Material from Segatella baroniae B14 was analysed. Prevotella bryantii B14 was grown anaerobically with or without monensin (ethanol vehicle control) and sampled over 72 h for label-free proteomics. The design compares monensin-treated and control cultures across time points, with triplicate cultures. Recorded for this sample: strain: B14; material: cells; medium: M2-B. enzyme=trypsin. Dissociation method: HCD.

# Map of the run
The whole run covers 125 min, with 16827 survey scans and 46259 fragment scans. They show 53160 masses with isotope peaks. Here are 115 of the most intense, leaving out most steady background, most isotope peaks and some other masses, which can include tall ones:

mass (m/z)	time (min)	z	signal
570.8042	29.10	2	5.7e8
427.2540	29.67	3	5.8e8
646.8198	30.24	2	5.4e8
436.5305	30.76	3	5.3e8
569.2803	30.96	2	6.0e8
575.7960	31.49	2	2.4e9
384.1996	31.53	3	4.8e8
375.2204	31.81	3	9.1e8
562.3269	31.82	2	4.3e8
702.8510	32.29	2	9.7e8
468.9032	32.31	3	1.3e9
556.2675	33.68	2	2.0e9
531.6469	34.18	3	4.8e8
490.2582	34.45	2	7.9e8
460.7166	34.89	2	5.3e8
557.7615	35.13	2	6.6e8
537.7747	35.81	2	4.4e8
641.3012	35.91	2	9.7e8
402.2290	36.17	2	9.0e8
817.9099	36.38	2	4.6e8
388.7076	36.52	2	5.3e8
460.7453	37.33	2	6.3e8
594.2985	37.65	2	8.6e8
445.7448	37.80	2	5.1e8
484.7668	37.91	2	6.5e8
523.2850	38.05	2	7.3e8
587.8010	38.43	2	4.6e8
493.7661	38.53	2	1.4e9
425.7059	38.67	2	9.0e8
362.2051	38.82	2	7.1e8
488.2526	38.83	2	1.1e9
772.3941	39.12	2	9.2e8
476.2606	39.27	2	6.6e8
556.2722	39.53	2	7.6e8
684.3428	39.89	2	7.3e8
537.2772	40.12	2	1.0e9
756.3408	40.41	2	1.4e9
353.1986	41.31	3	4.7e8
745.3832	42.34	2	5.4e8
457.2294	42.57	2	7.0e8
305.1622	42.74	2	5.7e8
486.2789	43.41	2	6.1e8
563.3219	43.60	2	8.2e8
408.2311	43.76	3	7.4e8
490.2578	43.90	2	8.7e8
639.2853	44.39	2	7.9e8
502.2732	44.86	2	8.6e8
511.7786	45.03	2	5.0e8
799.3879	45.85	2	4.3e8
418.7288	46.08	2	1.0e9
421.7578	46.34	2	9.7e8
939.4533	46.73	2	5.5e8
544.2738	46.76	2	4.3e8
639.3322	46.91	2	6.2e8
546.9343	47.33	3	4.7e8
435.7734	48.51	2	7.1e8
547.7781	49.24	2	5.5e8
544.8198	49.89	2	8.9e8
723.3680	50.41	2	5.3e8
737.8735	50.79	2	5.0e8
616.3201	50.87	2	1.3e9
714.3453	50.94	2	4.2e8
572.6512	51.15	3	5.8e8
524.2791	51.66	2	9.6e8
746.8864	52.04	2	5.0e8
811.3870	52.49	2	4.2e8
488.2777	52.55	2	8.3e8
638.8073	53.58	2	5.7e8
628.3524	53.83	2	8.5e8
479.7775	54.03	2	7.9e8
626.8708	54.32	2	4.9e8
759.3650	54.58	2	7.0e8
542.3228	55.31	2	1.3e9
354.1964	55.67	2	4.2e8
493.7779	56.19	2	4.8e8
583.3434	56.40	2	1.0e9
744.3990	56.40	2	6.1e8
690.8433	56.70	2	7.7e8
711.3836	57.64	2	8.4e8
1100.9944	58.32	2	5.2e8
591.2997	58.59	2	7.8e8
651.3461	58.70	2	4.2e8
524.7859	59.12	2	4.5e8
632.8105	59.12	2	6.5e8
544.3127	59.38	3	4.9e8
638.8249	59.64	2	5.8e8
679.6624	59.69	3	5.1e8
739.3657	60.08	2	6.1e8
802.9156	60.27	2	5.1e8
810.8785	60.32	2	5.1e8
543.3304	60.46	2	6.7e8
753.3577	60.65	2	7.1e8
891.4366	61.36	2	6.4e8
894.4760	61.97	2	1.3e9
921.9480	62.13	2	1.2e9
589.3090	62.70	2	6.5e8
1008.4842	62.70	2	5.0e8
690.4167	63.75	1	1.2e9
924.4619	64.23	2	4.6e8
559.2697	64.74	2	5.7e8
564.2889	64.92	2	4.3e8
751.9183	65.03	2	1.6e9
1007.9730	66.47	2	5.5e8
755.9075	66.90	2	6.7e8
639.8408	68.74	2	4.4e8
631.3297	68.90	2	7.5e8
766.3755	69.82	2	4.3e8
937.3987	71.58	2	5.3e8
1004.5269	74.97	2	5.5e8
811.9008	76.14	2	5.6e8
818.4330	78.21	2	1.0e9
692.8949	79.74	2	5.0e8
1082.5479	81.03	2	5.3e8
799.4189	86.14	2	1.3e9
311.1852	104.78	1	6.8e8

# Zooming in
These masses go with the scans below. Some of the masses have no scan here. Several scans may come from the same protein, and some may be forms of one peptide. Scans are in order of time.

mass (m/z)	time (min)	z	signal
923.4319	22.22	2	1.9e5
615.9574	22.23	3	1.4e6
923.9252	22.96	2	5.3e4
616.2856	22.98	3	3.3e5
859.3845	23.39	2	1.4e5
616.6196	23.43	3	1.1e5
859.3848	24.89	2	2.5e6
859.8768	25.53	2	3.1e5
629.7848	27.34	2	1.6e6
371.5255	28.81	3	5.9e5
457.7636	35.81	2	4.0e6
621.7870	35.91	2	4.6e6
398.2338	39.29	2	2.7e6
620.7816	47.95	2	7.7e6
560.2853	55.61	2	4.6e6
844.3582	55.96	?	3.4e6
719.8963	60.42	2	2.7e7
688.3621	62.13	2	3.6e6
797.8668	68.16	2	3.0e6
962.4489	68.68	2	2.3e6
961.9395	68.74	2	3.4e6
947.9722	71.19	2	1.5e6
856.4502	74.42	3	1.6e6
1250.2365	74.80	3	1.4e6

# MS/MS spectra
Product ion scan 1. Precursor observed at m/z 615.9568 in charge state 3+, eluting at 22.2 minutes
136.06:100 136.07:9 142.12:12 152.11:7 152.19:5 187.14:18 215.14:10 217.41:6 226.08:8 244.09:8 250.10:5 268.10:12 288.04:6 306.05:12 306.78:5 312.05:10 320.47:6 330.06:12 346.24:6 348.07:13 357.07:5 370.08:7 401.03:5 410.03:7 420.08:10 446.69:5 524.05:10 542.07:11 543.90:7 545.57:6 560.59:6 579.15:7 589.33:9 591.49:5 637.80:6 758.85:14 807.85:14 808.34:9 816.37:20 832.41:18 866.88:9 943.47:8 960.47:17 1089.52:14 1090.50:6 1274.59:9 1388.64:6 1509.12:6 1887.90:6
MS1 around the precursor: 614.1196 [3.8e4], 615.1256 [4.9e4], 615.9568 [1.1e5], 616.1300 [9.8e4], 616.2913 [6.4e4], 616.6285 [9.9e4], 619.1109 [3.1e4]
Labelled peaks: y(15) 2+ = 816.37; a(2) = 187.14; y(7) = 832.41; y(8) = 960.47; y(14) 2+ = 758.85; y(15)-NH3 2+ = 807.85; y(9) = 1089.52; b(2) = 215.14; y(16) 2+ = 866.88; y(11) = 1274.59; y(5) = 589.33; internal DGA = 244.09; y(12) = 1388.64; y(11) 2+ = 637.80; y(3) = 346.24
Top hit: LTDGANGQEQNENEAKK [almost certain, 99%]

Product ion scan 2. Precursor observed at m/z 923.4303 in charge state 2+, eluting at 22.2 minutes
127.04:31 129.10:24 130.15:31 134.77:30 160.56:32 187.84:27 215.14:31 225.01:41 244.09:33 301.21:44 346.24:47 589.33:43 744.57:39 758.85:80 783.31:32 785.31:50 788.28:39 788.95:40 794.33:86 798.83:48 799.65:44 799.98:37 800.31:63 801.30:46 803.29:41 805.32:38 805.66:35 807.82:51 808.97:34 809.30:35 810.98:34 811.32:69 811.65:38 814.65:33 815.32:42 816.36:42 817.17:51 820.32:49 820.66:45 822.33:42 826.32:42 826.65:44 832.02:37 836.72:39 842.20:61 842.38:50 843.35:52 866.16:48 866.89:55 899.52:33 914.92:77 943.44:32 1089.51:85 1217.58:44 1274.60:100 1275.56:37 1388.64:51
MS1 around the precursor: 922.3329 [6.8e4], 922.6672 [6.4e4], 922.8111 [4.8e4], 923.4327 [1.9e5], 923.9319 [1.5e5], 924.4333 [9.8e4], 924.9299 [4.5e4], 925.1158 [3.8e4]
Same neutral mass as scan 1, in a different charge state and at about the same time. Recurring here: scan 1's y(3), y(5), y(9), y(11), y(12), y(14) 2+, y(15) 2+ and y(16) 2+.
Labelled peaks: y(11) = 1274.60; y(9) = 1089.51; y(14) 2+ = 758.85; parent-NH3 2+ = 914.92; y(16) 2+ = 866.89; y(12) = 1388.64; y(3) = 346.24; y(10) = 1217.58; y(5) = 589.33; y(15) 2+ = 816.36; internal DGA = 244.09; y(8)-NH3 = 943.44; b(2) = 215.14; y(1)-H2O = 129.10
Top hit: LTDGANGQEQNENEAKK [almost certain, 99%]

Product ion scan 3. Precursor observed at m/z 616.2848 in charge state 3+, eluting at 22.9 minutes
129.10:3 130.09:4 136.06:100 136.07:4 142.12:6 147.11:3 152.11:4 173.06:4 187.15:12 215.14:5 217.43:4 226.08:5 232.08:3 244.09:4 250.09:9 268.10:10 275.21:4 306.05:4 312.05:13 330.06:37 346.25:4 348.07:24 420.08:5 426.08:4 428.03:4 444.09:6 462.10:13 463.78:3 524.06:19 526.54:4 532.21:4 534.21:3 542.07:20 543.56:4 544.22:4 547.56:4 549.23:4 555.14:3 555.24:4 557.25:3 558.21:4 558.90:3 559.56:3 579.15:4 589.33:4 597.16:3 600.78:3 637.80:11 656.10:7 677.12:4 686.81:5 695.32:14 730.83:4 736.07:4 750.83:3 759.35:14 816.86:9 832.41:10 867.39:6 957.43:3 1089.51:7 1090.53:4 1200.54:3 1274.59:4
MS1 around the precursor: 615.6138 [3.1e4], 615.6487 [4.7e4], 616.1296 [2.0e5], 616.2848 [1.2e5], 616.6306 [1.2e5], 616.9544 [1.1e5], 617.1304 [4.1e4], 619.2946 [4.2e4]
Against scan 1, the neutral mass is about 0.98 Da heavier. The peaks in common include scan 1's b(2), y(3), y(5), y(7), y(9), y(11) and y(11) 2+. Shifted by that mass, divided by the ion's charge: scan 1's y(14) 2+ to 759.35, y(15) 2+ to 816.86, y(16) 2+ to 867.39.
Labelled peaks: y(14) 2+ = 759.35; y(12) 2+ = 695.32; a(2) = 187.15; y(11) 2+ = 637.80; y(7) = 832.41; y(15) 2+ = 816.86; y(9) = 1089.51; y(16) 2+ = 867.39; y(12)-NH3 2+ = 686.81; b(2) = 215.14; y(3) = 346.25; b(6)-H2O = 555.24; y(5) = 589.33; y(13) 2+ = 730.83; internal DGA = 244.09; y(2) = 275.21; y(1)-NH3 = 130.09; y(11) = 1274.59; y(1)-H2O = 129.10; y(14)-NH3 2+ = 750.83; y(1) = 147.11; y(10)-NH3 = 1200.54; y(10)-NH3 2+ = 600.78
Top hit: LTDGAN[+0.9840]GQEQNENEAKK [almost certain, 99%]

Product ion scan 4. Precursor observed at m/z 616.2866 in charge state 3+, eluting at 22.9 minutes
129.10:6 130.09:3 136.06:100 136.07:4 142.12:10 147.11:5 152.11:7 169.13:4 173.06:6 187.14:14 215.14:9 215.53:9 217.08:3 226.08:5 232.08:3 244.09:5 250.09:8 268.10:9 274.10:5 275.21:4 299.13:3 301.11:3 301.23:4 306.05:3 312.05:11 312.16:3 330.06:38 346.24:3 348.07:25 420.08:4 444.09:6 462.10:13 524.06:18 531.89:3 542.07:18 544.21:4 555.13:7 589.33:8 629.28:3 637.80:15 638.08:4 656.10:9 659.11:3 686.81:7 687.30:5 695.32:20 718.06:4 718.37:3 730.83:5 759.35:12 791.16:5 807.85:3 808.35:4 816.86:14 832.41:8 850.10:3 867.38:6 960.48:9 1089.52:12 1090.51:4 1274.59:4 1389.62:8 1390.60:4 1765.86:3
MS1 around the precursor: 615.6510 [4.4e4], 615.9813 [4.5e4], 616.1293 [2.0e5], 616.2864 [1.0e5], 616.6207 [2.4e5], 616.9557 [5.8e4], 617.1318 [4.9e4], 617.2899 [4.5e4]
Same precursor as scan 3 and at about the same time. Recurring here: scan 3's y(9), y(11), y(11) 2+, y(12) 2+, y(13) 2+, y(14) 2+, y(15) 2+ and y(16) 2+.
Labelled peaks: y(12) 2+ = 695.32; y(11) 2+ = 637.80; a(2) = 187.14; y(15) 2+ = 816.86; y(14) 2+ = 759.35; y(9) = 1089.52; b(2) = 215.14; y(8) = 960.48; y(7) = 832.41; y(12) = 1389.62; y(5) = 589.33; y(12)-NH3 2+ = 686.81; y(16) 2+ = 867.38; y(1)-H2O = 129.10; internal TDG = 274.10; y(13) 2+ = 730.83; y(1) = 147.11; internal DGA = 244.09; y(11) = 1274.59; y(2) = 275.21; y(15)-NH3 2+ = 808.35; y(3) = 346.24; y(1)-NH3 = 130.09; y(6) = 718.37; internal N[+0.9840]GQ = 301.11; y(15)-H2O 2+ = 807.85; b(3)-H2O = 312.16
Top hit: LTDGAN[+0.9840]GQEQNENEAKK [almost certain, 99%]

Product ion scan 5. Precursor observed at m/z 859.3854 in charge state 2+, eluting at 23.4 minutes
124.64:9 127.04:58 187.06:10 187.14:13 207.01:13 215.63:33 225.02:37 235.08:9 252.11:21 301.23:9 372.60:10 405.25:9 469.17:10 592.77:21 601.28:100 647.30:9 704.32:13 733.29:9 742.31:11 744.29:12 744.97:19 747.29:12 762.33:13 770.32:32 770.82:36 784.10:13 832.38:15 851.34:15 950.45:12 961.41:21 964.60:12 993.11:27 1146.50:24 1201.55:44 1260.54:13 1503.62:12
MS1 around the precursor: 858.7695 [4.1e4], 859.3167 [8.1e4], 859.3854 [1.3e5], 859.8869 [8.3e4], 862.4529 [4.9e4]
Relative to scan 2, the neutral mass is about 128.09 Da lighter. Shifted by that mass: scan 2's y(9) to 961.41 (y(8) here), y(11) to 1146.50 (y(10) here), y(12) to 1260.54 (y(11) here).
Labelled peaks: y(10) = 1146.50; y(8) = 961.41; y(7) = 832.38; a(2) = 187.14; y(11) = 1260.54; y(6) = 704.32; y(14) = 1503.62
Top hit: LTDGANGQEQNENEAK [highly likely, 90%]

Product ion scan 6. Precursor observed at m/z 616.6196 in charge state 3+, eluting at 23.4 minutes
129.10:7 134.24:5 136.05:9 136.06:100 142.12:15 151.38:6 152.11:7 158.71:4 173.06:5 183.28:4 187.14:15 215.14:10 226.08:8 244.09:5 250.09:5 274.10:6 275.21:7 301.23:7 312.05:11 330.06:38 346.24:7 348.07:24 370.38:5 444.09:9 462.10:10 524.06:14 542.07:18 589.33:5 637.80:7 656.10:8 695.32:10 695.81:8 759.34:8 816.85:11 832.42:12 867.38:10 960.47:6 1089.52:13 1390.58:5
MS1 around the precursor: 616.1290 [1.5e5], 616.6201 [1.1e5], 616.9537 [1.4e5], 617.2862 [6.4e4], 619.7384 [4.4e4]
Labelled peaks: a(2) = 187.14; y(9) = 1089.52; y(7) = 832.42; y(15) 2+ = 816.85; y(16) 2+ = 867.38; y(12) 2+ = 695.32; b(2) = 215.14; y(14) 2+ = 759.34; y(3) = 346.24; y(1)-H2O = 129.10; y(11) 2+ = 637.80; y(2) = 275.21; internal TDG = 274.10; y(8) = 960.47; y(5) = 589.33; internal DGA = 244.09
Top hit: LTDGAN[+0.9840]GQEQNENEAKK picked at isotope +1 [highly likely, 90%]

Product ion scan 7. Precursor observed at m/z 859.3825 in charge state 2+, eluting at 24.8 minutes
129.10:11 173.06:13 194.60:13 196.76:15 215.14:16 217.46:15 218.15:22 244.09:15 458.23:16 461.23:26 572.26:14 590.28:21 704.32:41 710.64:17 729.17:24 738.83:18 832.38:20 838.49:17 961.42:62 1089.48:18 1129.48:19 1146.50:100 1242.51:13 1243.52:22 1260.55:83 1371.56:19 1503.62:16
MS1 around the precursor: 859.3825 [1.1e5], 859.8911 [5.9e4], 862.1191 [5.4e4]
The same precursor as scan 5. Shared peaks include that scan's y(6), y(7), y(8), y(10), y(11) and y(14).
Labelled peaks: y(10) = 1146.50; y(11) = 1260.55; y(8) = 961.42; y(6) = 704.32; y(4) = 461.23; y(11)-NH3 = 1243.52; y(2) = 218.15; y(5) = 590.28; y(7) = 832.38; b(13) = 1371.56; y(10)-NH3 = 1129.48; y(9) = 1089.48; b(5) = 458.23; y(14) = 1503.62; b(2) = 215.14; internal NE = 244.09; b(6) = 572.26; internal DG = 173.06; y(1)-H2O = 129.10
Top hit: LTDGANGQEQNENEAK [almost certain, 99%]

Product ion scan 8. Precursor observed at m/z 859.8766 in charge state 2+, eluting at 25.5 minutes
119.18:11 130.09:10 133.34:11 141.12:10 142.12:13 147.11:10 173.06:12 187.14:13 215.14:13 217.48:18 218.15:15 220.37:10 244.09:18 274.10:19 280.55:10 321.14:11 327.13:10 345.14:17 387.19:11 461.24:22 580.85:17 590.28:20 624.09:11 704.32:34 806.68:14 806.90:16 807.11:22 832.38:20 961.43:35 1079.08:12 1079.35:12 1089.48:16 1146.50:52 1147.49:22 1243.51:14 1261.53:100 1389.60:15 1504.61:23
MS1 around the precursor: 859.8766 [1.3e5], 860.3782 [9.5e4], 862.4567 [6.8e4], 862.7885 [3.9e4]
Compared with scan 5, this peptide measures about 0.98 Da heavier. Recurring here: scan 5's y(6), y(7), y(8) and y(10). Moved by the same mass: scan 5's y(11) to 1261.53, y(14) to 1504.61.
Labelled peaks: y(11) = 1261.53; y(10) = 1146.50; y(8) = 961.43; y(6) = 704.32; y(14) = 1504.61; y(4) = 461.24; y(5) = 590.28; y(7) = 832.38; internal TDG = 274.10; internal NE = 244.09; internal TDGA = 345.14; y(9) = 1089.48; y(13) = 1389.60; y(2) = 218.15; y(11)-H2O = 1243.51; b(2) = 215.14; a(2) = 187.14; internal DG = 173.06; b(4) = 387.19; y(1)-NH3 = 130.09; y(1) = 147.11
Top hit: LTDGAN[+0.9840]GQEQNENEAK [almost certain, 98%]

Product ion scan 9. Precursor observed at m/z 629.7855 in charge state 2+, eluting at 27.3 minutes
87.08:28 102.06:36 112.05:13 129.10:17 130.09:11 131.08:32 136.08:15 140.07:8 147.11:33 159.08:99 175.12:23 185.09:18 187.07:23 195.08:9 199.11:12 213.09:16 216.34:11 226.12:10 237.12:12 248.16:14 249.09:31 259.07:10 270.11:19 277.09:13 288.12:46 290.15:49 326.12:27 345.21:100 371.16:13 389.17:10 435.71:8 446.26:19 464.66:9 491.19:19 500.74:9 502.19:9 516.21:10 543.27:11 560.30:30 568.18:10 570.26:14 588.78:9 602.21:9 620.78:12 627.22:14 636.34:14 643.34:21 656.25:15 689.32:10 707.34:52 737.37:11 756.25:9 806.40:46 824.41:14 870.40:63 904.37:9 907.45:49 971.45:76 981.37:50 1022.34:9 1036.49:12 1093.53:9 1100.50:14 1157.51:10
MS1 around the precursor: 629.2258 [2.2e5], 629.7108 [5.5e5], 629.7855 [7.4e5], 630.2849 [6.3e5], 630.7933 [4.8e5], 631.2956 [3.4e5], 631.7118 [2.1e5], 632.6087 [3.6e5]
Labelled peaks: y(3) = 345.21; b(2) = 159.08; y(8) = 971.45; y(7) = 870.40; y(6) = 707.34; y(8)-CH4SO = 907.45; y(7)-CH4SO = 806.40; b(3) = 288.12; immonium E = 102.06; y(1) = 147.11; a(2) = 131.08; y(5) = 560.30; internal GE = 187.07; y(6)-CH4SO = 643.34; y(4) = 446.26; b(3)-H2O = 270.11; y(1)-H2O = 129.10; immonium Y = 136.08; y(9) = 1100.50; y(2) = 248.16; y(10)-H2O 2+ = 570.26; b(4)-H2O = 371.16; internal TP = 199.11; y(9)-CH4SO = 1036.49; parent-H2O 2+ = 620.78; y(1)-NH3 = 130.09; y(10) = 1157.51; b(4) = 389.17; y(7) 2+ = 435.71
Top hit: TGETYM[+15.9949]NTPTK [almost certain, 99%]

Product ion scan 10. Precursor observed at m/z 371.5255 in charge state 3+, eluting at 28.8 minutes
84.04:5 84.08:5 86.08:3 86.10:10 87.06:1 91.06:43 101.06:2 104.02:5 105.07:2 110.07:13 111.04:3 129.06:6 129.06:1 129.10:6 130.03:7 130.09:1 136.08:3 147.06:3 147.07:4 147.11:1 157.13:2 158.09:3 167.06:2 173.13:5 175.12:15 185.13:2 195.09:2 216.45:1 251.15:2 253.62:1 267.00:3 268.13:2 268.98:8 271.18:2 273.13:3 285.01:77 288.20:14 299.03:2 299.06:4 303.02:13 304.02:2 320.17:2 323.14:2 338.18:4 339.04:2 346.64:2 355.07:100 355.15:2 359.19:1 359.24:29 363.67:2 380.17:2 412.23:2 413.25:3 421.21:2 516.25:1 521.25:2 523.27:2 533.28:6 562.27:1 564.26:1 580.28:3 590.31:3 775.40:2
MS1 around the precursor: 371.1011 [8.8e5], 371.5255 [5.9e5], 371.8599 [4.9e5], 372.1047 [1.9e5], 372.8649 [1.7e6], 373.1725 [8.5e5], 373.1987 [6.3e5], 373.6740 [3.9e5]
Labelled peaks: y(3) = 359.24; y(1) = 175.12; y(2) = 288.20; immonium H = 110.07; immonium L/I = 86.10; y(4) = 533.28; a(2) = 173.13; immonium Q-NH3 = 84.04; b(3) = 338.18; b(6) = 580.28; y(5) = 590.31; y(1)-NH3 = 158.09; b(3)-H2O = 320.17; y(2)-NH3 = 271.18; b(5) = 523.27; internal HGQG = 380.17; b(5)-NH3 2+ = 253.62; b(6)-H2O = 562.27; y(4)-NH3 = 516.25
Top hit: SLHGQGC[+71.0371]ALR [highly likely, 90%]

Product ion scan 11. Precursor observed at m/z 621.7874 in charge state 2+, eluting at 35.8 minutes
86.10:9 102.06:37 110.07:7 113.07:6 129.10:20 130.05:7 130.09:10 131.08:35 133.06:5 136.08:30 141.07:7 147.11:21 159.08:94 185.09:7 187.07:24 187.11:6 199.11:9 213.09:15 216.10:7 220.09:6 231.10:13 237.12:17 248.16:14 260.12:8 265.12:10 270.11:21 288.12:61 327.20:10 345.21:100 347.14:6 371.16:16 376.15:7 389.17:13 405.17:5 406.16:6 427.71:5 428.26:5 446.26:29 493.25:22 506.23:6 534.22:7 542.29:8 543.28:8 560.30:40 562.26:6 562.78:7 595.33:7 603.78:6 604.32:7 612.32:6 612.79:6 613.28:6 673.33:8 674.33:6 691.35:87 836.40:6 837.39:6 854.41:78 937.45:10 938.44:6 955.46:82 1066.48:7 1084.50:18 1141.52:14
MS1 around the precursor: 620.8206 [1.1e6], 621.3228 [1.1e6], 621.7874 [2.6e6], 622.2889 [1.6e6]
Against scan 9, the neutral mass is about 16.00 Da lighter. Shared peaks include scan 9's b(2), b(3), b(4), y(1), y(2), y(3), y(4) and y(5). Moved by the same mass, divided by the ion's charge: that scan's y(6) to 691.35, y(7) to 854.41, y(7) 2+ to 427.71, y(8) to 955.46, y(9) to 1084.50.
Labelled peaks: y(3) = 345.21; b(2) = 159.08; y(6) = 691.35; y(8) = 955.46; y(7) = 854.41; b(3) = 288.12; y(5) = 560.30; immonium E = 102.06; a(2) = 131.08; immonium Y = 136.08; y(4) = 446.26; internal GE = 187.07; y(1) = 147.11; b(3)-H2O = 270.11; y(1)-H2O = 129.10; y(9) = 1084.50; internal TY-CO = 237.12; b(4)-H2O = 371.16; internal ET-H2O = 213.09; y(10) = 1141.52; y(2) = 248.16; internal ET = 231.10; b(4) = 389.17; y(1)-NH3 = 130.09; y(3)-H2O = 327.20; y(8)-H2O = 937.45; internal TY = 265.12; internal TP = 199.11; y(5)-H2O = 542.29; y(5)-NH3 = 543.28; y(6)-H2O = 673.33; a(3) = 260.12; b(2)-H2O = 141.07; b(5)-H2O = 534.22; y(9)-H2O = 1066.48; internal NT = 216.10; y(10)-H2O 2+ = 562.26; internal MNT = 347.14; y(7)-H2O = 836.40; y(4)-H2O = 428.26; y(7) 2+ = 427.71
Top hit: TGETYMNTPTK [almost certain, 99%]

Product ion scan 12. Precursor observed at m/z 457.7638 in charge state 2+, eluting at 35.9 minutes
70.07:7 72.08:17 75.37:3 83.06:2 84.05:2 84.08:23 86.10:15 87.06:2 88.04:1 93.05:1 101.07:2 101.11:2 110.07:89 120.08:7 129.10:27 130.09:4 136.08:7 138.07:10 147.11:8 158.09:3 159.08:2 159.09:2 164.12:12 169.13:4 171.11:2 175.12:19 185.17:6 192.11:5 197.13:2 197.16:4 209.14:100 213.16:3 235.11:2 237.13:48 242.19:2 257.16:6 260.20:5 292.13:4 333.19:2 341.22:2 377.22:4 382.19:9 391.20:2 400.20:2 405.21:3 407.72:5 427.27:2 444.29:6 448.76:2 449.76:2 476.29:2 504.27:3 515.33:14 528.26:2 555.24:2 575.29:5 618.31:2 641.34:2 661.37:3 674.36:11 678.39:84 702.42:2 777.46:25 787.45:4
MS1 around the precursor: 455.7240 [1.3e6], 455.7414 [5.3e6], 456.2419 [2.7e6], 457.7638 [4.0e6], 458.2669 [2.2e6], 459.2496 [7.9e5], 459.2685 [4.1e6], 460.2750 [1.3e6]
Labelled peaks: a(2) = 209.14; immonium H = 110.07; y(6) = 678.39; b(2) = 237.13; y(7) = 777.46; y(1) = 175.12; immonium V = 72.08; immonium L/I = 86.10; y(5) = 515.33; b(3)-H2O = 382.19; immonium Y = 136.08; y(2)-NH3 = 257.16; y(4) = 444.29; internal IV-CO = 185.17; internal YAG = 292.13; y(1)-NH3 = 158.09; internal YAGI = 405.21; internal IV = 213.16; y(6)-NH3 = 661.37; b(3) = 400.20; b(5) = 528.26; b(6) = 641.34; internal VYAG = 391.20; y(4)-NH3 = 427.27; internal YA = 235.11; parent-H2O 2+ = 448.76; internal AGIV = 341.22; internal GI = 171.11
Top hit: HVYAGIVR [almost certain, 99%]

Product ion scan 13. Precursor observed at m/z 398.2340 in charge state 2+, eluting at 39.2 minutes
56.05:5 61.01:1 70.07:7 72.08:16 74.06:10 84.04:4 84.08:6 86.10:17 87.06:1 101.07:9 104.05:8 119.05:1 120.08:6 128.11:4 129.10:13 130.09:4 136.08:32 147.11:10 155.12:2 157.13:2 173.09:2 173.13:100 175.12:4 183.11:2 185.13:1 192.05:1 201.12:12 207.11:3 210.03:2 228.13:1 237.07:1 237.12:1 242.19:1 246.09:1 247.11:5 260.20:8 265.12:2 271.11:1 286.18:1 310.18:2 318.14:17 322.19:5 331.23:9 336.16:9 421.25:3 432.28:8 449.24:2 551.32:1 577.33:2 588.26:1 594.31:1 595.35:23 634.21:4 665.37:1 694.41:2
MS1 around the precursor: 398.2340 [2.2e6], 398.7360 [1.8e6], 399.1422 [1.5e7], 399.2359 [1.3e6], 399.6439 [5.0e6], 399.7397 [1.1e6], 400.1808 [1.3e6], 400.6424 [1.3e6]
Labelled peaks: a(2) = 173.13; immonium Y = 136.08; y(5) = 595.35; internal YTA-H2O = 318.14; immonium L/I = 86.10; immonium V = 72.08; y(1)-H2O = 129.10; b(2) = 201.12; y(1) = 147.11; a(1) = 74.06; y(3) = 331.23; internal YTA = 336.16; y(2) = 260.20; y(4) = 432.28; immonium K-NH3 = 84.08; internal YT-H2O = 247.11; y(1)-NH3 = 130.09; internal YT = 265.12; internal AL-CO = 157.13; internal YTAL = 449.24; y(5)-H2O = 577.33; internal TA = 173.09; y(6) = 694.41; b(2)-H2O = 183.11; internal YT-CO = 237.12; y(2)-H2O = 242.19; internal TAL = 286.18; internal AL = 185.13
Top hit: TVYTALK [almost certain, 99%]

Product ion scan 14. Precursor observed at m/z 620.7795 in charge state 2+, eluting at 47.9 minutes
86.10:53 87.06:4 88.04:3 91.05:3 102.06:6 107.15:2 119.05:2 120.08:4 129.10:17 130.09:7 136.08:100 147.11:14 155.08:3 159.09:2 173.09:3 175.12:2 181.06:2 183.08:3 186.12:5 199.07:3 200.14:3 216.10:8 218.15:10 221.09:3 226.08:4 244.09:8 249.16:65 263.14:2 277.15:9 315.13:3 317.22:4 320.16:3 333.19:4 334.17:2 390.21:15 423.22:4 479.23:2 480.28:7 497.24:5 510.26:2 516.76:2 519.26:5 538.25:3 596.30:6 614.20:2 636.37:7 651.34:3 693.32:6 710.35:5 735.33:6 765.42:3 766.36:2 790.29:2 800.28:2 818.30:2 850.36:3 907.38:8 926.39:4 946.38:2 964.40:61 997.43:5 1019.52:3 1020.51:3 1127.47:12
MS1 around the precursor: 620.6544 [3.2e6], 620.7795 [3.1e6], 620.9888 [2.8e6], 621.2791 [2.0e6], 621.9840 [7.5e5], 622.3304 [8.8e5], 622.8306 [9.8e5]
Labelled peaks: immonium Y = 136.08; a(2) = 249.16; y(9) = 964.40; immonium L/I = 86.10; y(1)-H2O = 129.10; y(3) = 390.21; y(1) = 147.11; y(10) = 1127.47; b(2) = 277.15; y(8) = 907.38; y(1)-NH3 = 130.09; y(6) = 735.33; immonium E = 102.06; y(4) = 519.26; y(2) = 333.19; immonium D = 88.04; internal YG = 221.09; y(7) = 850.36; y(9)-H2O = 946.38; immonium W = 159.09; b(3) = 334.17
Top hit: LYGGDDTEGWK [almost certain, 99%]
Probably co-isolated: NEAC[+57.0215]DLDFEK (2+, m/z 620.76): b(2) = 244.09; b(3) = 315.13; y(3) = 423.22; y(4) = 538.25; y(5) = 651.34; y(6) = 766.36; b(7) = 818.30; y(7) = 926.39; y(8) = 997.43

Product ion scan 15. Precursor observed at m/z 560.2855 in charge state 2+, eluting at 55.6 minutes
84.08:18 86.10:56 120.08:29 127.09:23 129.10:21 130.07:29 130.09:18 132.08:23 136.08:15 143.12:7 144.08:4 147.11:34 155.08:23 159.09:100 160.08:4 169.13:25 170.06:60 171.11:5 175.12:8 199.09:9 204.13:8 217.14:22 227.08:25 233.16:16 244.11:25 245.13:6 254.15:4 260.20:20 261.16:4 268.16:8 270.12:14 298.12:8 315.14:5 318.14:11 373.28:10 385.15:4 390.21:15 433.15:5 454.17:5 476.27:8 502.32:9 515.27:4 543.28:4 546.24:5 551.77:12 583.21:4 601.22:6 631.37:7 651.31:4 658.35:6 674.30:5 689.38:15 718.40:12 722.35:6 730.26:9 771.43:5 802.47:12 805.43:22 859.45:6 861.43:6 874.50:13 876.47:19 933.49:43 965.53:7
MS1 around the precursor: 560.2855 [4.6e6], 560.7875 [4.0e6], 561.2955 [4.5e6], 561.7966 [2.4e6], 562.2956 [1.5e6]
Labelled peaks: immonium W = 159.09; immonium L/I = 86.10; y(9) = 933.49; y(1) = 147.11; b(2) = 244.11; y(7) = 805.43; y(1)-H2O = 129.10; y(2) = 260.20; y(8) = 876.47; immonium K-NH3 = 84.08; y(1)-NH3 = 130.09; y(6) = 718.40; parent-NH3 2+ = 551.77; y(3) = 373.28; y(4) = 502.32; y(5) = 631.37; b(3) = 315.14; internal SSEE = 433.15
Top hit: WGASSEELLK [almost certain, 99%]
Probably co-isolated: GPYINVSLEK (2+, m/z 560.31): b(2) = 155.08; b(3) = 318.14; y(4) = 476.27; y(6) = 689.38; y(7) = 802.47; y(8) = 965.53

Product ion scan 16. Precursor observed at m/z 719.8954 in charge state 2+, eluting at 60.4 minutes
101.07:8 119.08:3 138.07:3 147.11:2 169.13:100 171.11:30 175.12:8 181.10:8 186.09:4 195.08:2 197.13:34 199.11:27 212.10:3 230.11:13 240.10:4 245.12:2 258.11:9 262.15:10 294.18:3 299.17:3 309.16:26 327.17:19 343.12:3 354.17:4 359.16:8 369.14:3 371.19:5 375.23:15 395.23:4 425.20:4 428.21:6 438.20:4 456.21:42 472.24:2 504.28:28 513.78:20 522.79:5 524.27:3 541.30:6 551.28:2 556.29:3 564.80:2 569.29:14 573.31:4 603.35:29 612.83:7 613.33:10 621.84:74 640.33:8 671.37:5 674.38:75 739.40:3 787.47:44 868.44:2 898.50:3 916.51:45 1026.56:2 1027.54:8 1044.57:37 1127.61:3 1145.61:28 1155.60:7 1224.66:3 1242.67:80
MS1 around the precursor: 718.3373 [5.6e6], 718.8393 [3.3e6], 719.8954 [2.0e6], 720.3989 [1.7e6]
Labelled peaks: a(2) = 169.13; y(11) = 1242.67; y(6) = 674.38; y(11) 2+ = 621.84; y(8) = 916.51; y(7) = 787.47; internal PTQE = 456.21; y(9) = 1044.57; b(2) = 197.13; internal AV = 171.11; y(5) = 603.35; y(4) = 504.28; y(10) = 1145.61; internal PT = 199.11; internal PTQ-H2O = 309.16; y(9)-H2O 2+ = 513.78; internal PTQ = 327.17; y(3) = 375.23; internal PTQEI = 569.29; internal TQ = 230.11; y(11)-NH3 2+ = 613.33; y(2) = 262.15; internal QE = 258.11; immonium Q = 101.07; internal PT-H2O = 181.10; y(1) = 175.12; internal TQE = 359.16; y(9)-NH3 = 1027.54; internal PTQEIA = 640.33; y(11)-H2O 2+ = 612.83; y(12) 2+ = 671.37; internal QEI = 371.19; y(9) 2+ = 522.79; internal QE-H2O = 240.10; b(4) = 395.23; y(10) 2+ = 573.31; y(10)-H2O = 1127.61; b(3) = 294.18; y(11)-H2O = 1224.66; internal TQ-H2O = 212.10; y(8)-H2O = 898.50; y(2)-NH3 = 245.12; y(9)-H2O = 1026.56; y(10)-NH3 2+ = 564.80; internal TQEI = 472.24
Top hit: PVPTQEIAVEISR [highly likely, 90%]

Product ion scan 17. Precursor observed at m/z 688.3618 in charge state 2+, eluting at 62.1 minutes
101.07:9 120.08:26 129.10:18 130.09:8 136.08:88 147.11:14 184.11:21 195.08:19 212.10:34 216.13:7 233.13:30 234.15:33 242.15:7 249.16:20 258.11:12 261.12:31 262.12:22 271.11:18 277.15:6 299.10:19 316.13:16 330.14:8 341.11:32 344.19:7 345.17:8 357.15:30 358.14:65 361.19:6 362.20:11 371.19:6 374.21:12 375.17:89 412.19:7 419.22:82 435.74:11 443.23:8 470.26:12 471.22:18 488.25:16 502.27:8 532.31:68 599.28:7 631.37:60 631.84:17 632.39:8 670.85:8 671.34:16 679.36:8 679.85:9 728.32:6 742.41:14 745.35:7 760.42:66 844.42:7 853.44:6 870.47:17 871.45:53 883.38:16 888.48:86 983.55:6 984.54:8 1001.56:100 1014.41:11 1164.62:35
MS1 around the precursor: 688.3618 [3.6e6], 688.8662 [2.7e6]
Labelled peaks: y(9) = 1001.56; b(3) = 375.17; immonium Y = 136.08; y(8) = 888.48; y(4) = 419.22; y(5) = 532.31; y(7) = 760.42; b(3)-NH3 = 358.14; y(6) = 631.37; y(8)-NH3 = 871.45; y(10) = 1164.62; b(2) = 212.10; y(2) = 234.15; internal PY = 261.12; internal PY-CO = 233.13; b(3)-H2O = 357.15; a(2) = 184.11; internal YL-CO = 249.16; b(2)-NH3 = 195.08; y(1)-H2O = 129.10; b(4)-NH3 = 471.22; y(8)-H2O = 870.47; b(4) = 488.25; y(7)-H2O = 742.41; y(1) = 147.11; internal LQEV = 470.26; internal PYL = 374.21; internal QE = 258.11; y(3) = 362.20; y(8)-H2O 2+ = 435.74; immonium Q = 101.07; parent-NH3 2+ = 679.85; y(3)-NH3 = 345.17; y(1)-NH3 = 130.09; y(9)-NH3 = 984.54; internal PYLQ = 502.27; parent-H2O 2+ = 679.36; b(6) = 745.35; b(5)-NH3 = 599.28; b(7) = 844.42; y(3)-H2O = 344.19; internal LQ = 242.15; y(2)-H2O = 216.13; y(9)-H2O = 983.55; b(6)-NH3 = 728.32; internal LQE = 371.19; internal YL = 277.15
Top hit: NPYLQEVLGQSK [almost certain, 99%]

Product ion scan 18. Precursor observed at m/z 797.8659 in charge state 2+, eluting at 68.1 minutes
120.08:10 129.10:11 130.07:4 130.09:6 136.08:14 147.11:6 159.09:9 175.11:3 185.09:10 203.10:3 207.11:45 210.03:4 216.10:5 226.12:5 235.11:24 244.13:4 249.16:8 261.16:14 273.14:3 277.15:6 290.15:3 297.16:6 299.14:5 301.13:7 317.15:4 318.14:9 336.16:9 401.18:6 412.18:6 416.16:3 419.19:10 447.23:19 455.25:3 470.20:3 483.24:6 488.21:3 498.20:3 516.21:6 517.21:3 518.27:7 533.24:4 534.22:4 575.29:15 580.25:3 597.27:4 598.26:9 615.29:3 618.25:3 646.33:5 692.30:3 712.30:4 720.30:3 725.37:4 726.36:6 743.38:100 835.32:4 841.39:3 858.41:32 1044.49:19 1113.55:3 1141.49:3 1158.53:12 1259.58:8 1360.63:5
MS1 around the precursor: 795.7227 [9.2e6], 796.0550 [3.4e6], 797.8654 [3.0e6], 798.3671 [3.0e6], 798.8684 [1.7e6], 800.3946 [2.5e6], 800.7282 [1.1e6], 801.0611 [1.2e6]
Labelled peaks: y(7) = 743.38; a(2) = 207.11; y(8) = 858.41; b(2) = 235.11; y(9) = 1044.49; y(3) = 447.23; y(5) = 575.29; y(2) = 261.16; y(10) = 1158.53; y(1)-H2O = 129.10; internal TT-H2O = 185.09; b(4)-H2O = 419.19; immonium F = 120.08; b(3)-H2O = 318.14; immonium W = 159.09; b(3) = 336.16; y(11) = 1259.58; internal NW = 301.13; y(4) = 518.27; y(1) = 147.11; internal PAGAW = 483.24; y(7)-NH3 = 726.36; internal PAGA = 297.16; y(1)-NH3 = 130.09; internal TN = 216.10; y(12) = 1360.63; internal PAG = 226.12; y(6) = 646.33; internal TTN-H2O = 299.14; b(5)-H2O = 533.24; internal PAGAWN = 597.27; b(7)-NH3 = 835.32; b(5)-NH3 = 534.22; internal TTN = 317.15; y(2)-NH3 = 244.13; internal TNWD = 517.21; internal NWD = 416.16; internal TT = 203.10; internal TT-CO = 175.11; b(6)-NH3 = 720.30; y(8)-NH3 = 841.39; internal WDPA = 470.20; internal NW-CO = 273.14
Top hit: SFTTNWDPAGAWNK [almost certain, 99%]

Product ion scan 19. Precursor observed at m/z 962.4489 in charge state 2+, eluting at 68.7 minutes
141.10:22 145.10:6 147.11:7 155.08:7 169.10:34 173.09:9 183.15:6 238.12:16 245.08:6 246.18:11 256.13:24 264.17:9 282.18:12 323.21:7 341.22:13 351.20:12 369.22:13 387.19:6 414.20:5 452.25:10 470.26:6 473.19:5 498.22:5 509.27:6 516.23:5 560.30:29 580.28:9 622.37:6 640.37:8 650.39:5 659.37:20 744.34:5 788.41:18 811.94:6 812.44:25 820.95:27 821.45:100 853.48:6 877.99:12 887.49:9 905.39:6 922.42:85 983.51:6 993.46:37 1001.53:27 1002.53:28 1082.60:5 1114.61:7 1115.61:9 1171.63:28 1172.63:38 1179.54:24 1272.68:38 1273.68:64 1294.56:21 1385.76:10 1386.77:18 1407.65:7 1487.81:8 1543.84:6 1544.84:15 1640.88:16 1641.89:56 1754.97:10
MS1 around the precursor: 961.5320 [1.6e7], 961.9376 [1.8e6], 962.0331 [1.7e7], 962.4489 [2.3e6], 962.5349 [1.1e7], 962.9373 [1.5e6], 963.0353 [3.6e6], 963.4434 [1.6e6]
Labelled peaks: y(8) = 922.42; y(9) = 993.46; y(10) = 1179.54; y(11) = 1294.56; y(5) = 580.28; b(2) = 173.09; y(12) = 1407.65; b(2)-H2O = 155.08; y(8)-NH3 = 905.39; a(2) = 145.10; b(4) = 387.19; b(7) = 744.34; internal DELD = 473.19; b(5)-H2O = 498.22; b(5) = 516.23
Top hit: TAVDELDWAPMNGQYGR picked at isotope +1 [highly likely, 90%]

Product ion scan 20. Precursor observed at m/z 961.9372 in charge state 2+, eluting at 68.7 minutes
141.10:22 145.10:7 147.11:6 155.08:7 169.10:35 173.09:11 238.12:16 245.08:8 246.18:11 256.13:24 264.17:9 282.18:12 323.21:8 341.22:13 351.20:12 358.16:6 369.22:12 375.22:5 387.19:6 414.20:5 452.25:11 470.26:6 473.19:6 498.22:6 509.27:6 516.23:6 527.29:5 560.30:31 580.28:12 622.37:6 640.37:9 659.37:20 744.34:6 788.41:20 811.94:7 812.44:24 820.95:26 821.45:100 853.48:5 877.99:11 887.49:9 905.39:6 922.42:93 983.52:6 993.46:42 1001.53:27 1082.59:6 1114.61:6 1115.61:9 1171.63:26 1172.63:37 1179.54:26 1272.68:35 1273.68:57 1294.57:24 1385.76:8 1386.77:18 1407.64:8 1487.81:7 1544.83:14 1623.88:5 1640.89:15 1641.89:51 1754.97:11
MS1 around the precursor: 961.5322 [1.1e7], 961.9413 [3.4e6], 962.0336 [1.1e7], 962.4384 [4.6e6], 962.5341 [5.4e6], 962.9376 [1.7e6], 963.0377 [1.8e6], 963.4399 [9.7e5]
Labelled peaks: y(8) = 922.42; y(9) = 993.46; y(10) = 1179.54; y(11) = 1294.57; y(5) = 580.28; b(2) = 173.09; y(12) = 1407.64; b(2)-H2O = 155.08; a(2) = 145.10; y(8)-NH3 = 905.39; b(7) = 744.34; internal DEL = 358.16; b(5)-H2O = 498.22; b(5) = 516.23; b(4) = 387.19; internal DELD = 473.19
Top hit: TAVDELDWAPMNGQYGR [almost certain, 99%]
Probably co-isolated: APLPGTITGINVEVGQEVK (2+, m/z 961.53): y(1) = 147.11; b(2) = 169.10; y(2) = 246.18; b(3) = 282.18; y(3) = 375.22; y(5) = 560.30; y(6) = 659.37; y(7) = 788.41; y(8) = 887.49; y(9) = 1001.53; y(10) = 1114.61; y(11) = 1171.63; y(12) = 1272.68; y(13) = 1385.76; y(16) = 1640.89

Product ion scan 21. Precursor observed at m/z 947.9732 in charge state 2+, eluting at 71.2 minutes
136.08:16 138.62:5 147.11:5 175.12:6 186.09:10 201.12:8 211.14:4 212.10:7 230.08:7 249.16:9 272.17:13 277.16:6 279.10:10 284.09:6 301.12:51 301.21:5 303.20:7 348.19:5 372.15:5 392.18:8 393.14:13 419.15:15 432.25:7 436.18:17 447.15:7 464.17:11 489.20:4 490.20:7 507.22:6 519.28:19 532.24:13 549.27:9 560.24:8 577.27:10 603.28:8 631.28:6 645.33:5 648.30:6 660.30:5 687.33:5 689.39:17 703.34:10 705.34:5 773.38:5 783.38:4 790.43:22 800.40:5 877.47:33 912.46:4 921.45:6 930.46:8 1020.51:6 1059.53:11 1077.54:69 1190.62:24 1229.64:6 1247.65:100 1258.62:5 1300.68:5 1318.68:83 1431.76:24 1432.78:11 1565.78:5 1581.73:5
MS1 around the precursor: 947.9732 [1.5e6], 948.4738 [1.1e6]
Labelled peaks: y(13) = 1247.65; y(14) = 1318.68; y(11) = 1077.54; b(3) = 301.12; y(9) = 877.47; y(15) = 1431.76; y(12) = 1190.62; y(8) = 790.43; y(5) = 519.28; y(7) = 689.39; immonium Y = 136.08; b(4) = 464.17; y(11)-H2O = 1059.53; b(2) = 186.09; b(5) = 577.27; internal DY = 279.10; a(5) = 549.27; internal YL-CO = 249.16; internal DYL = 392.18; b(5)-NH3 = 560.24; internal LS = 201.12; y(3) = 303.20; internal ND = 230.08; b(4)-NH3 = 447.15; y(4) = 432.25; internal YL = 277.16; b(3)-NH3 = 284.09; b(6) = 648.30; b(6)-NH3 = 631.28; y(13)-H2O = 1229.64; y(14)-H2O = 1300.68; y(1) = 147.11; internal YLA = 348.19; b(8)-H2O = 800.40; y(18) 2+ = 912.46
Top hit: ANDYLAGLEASTGLSEGVK [almost certain, 99%]

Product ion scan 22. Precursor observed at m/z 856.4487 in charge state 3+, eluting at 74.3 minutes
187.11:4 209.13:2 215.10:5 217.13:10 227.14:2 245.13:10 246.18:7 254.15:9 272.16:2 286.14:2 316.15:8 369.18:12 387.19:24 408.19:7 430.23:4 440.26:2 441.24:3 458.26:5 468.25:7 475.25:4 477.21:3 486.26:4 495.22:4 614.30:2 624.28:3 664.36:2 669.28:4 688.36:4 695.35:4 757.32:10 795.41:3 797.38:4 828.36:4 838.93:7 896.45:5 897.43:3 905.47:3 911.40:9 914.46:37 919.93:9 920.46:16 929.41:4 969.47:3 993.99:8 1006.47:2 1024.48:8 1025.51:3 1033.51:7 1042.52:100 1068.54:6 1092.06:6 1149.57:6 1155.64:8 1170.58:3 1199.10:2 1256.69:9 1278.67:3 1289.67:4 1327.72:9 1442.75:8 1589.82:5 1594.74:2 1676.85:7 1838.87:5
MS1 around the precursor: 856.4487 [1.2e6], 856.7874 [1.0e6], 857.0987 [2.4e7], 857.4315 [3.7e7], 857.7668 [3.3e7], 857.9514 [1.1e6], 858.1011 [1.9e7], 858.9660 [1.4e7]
Labelled peaks: y(3)-NH3 = 316.15; b(9) = 1068.54; y(10)-NH3 2+ = 486.26; b(12) 2+ = 688.36; y(4) = 430.23; y(13) = 1289.67; b(8) = 905.47; b(11) = 1278.67
Top hit: VPIHDLTEYPIPFGSTVATVPDAK [highly likely, 90%]
Probably co-isolated: ATVDVPFYSFDATIKPENVNDVK (3+, m/z 857.10): y(2) = 246.18; b(3) = 272.16; b(4) = 387.19; y(4) = 475.25; y(8) = 914.46; y(10) = 1155.64; y(11) = 1256.69; y(12) = 1327.72; y(13) = 1442.75; y(14) = 1589.82; y(15) = 1676.85

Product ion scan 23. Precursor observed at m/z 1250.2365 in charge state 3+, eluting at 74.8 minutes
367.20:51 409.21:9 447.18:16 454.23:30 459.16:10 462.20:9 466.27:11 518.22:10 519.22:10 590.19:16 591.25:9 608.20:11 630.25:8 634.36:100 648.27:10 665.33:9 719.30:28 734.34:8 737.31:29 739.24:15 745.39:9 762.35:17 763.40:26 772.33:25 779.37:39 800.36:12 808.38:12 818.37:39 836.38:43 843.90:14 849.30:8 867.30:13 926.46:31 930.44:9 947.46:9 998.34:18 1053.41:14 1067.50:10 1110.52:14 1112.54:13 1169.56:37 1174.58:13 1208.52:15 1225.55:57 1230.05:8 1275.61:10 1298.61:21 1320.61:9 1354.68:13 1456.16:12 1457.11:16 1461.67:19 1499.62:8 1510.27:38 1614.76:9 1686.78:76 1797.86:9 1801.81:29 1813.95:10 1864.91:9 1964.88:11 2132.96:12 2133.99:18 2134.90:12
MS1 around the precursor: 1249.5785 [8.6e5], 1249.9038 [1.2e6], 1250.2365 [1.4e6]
Labelled peaks: y(6) = 634.36; y(14) = 1686.78; y(3) = 367.20; b(9) = 836.38; b(9)-H2O = 818.37; y(10) = 1169.56; y(8) = 926.46; internal PQID = 454.23; y(15) = 1801.81; b(8) = 737.31; b(8)-H2O = 719.30; y(7) = 763.40; y(11) = 1298.61; y(12) = 1461.67; y(14) 2+ = 843.90; y(9) = 1112.54; b(12) = 1174.58; a(9) = 808.38; y(25) 2+ = 1456.16; y(18) = 2132.96; y(16) = 1964.88; y(4) = 466.27; internal PQYE iso1 = 519.22; b(7)-H2O = 648.27; internal PQYE = 518.22; internal PQIDPN = 665.33; b(16) = 1614.76; y(7)-H2O = 745.39; b(6)-H2O = 591.25
Top hit: EASGYTGAVPQIDPNNPAYDPQYEGWYEPAVYGK picked at isotope +2 [highly likely, 85%]

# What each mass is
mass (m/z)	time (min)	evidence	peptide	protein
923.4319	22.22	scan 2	LTDGANGQEQNENEAKK	Putative lipoprotein (D8DVB0)
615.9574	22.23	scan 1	LTDGANGQEQNENEAKK	Putative lipoprotein (D8DVB0)
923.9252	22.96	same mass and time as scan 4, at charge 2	LTDGAN[+0.9840]GQEQNENEAKK	Putative lipoprotein (D8DVB0)
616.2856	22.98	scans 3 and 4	LTDGAN[+0.9840]GQEQNENEAKK	Putative lipoprotein (D8DVB0)
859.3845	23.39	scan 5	LTDGANGQEQNENEAK	Putative lipoprotein (D8DVB0)
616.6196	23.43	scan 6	LTDGAN[+0.9840]GQEQNENEAKK picked at isotope +1	Putative lipoprotein (D8DVB0)
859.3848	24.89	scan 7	LTDGANGQEQNENEAK	Putative lipoprotein (D8DVB0)
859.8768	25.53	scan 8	LTDGAN[+0.9840]GQEQNENEAK	Putative lipoprotein (D8DVB0)
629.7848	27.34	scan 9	TGETYM[+15.9949]NTPTK	Putative lipoprotein (D8DVB0)
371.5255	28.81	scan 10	SLHGQGC[+71.0371]ALR	Putative lipoprotein (D8DVB0)
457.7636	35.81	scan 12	HVYAGIVR	Putative lipoprotein (D8DVB0)
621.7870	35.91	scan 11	TGETYMNTPTK	Putative lipoprotein (D8DVB0)
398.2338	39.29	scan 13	TVYTALK	Putative lipoprotein (D8DVB0)
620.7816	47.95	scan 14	LYGGDDTEGWK	Putative lipoprotein (D8DVB0)
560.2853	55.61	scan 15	WGASSEELLK	Putative lipoprotein (D8DVB0)
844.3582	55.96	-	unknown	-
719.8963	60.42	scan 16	PVPTQEIAVEISR	-
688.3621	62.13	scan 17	NPYLQEVLGQSK	Putative lipoprotein (D8DVB0)
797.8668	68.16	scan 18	SFTTNWDPAGAWNK	Putative lipoprotein (D8DVB0)
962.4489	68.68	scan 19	TAVDELDWAPMNGQYGR picked at isotope +1	Putative lipoprotein (D8DVB0)
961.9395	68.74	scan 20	TAVDELDWAPMNGQYGR	Putative lipoprotein (D8DVB0)
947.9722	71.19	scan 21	ANDYLAGLEASTGLSEGVK	Putative lipoprotein (D8DVB0)
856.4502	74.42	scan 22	VPIHDLTEYPIPFGSTVATVPDAK	Putative lipoprotein (D8DVB0)
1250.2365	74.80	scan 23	EASGYTGAVPQIDPNNPAYDPQYEGWYEPAVYGK picked at isotope +2	Putative lipoprotein (D8DVB0)

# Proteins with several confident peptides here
- Scans 1, 2, 3, 4, 5, 6, 7, 8, 9, 10, 11, 12, 13, 14, 15, 17, 18, 19, 20, 21, 22 and 23: 14 peptides of Putative lipoprotein (PBR_0910, D8DVB0, Segatella baroniae). These scans cover residues 103-112, 116-142, 144-153, 172-182, 201-217, 238-254, 277-290, 349-394, 459-469 and 514-544 of its 642 residues.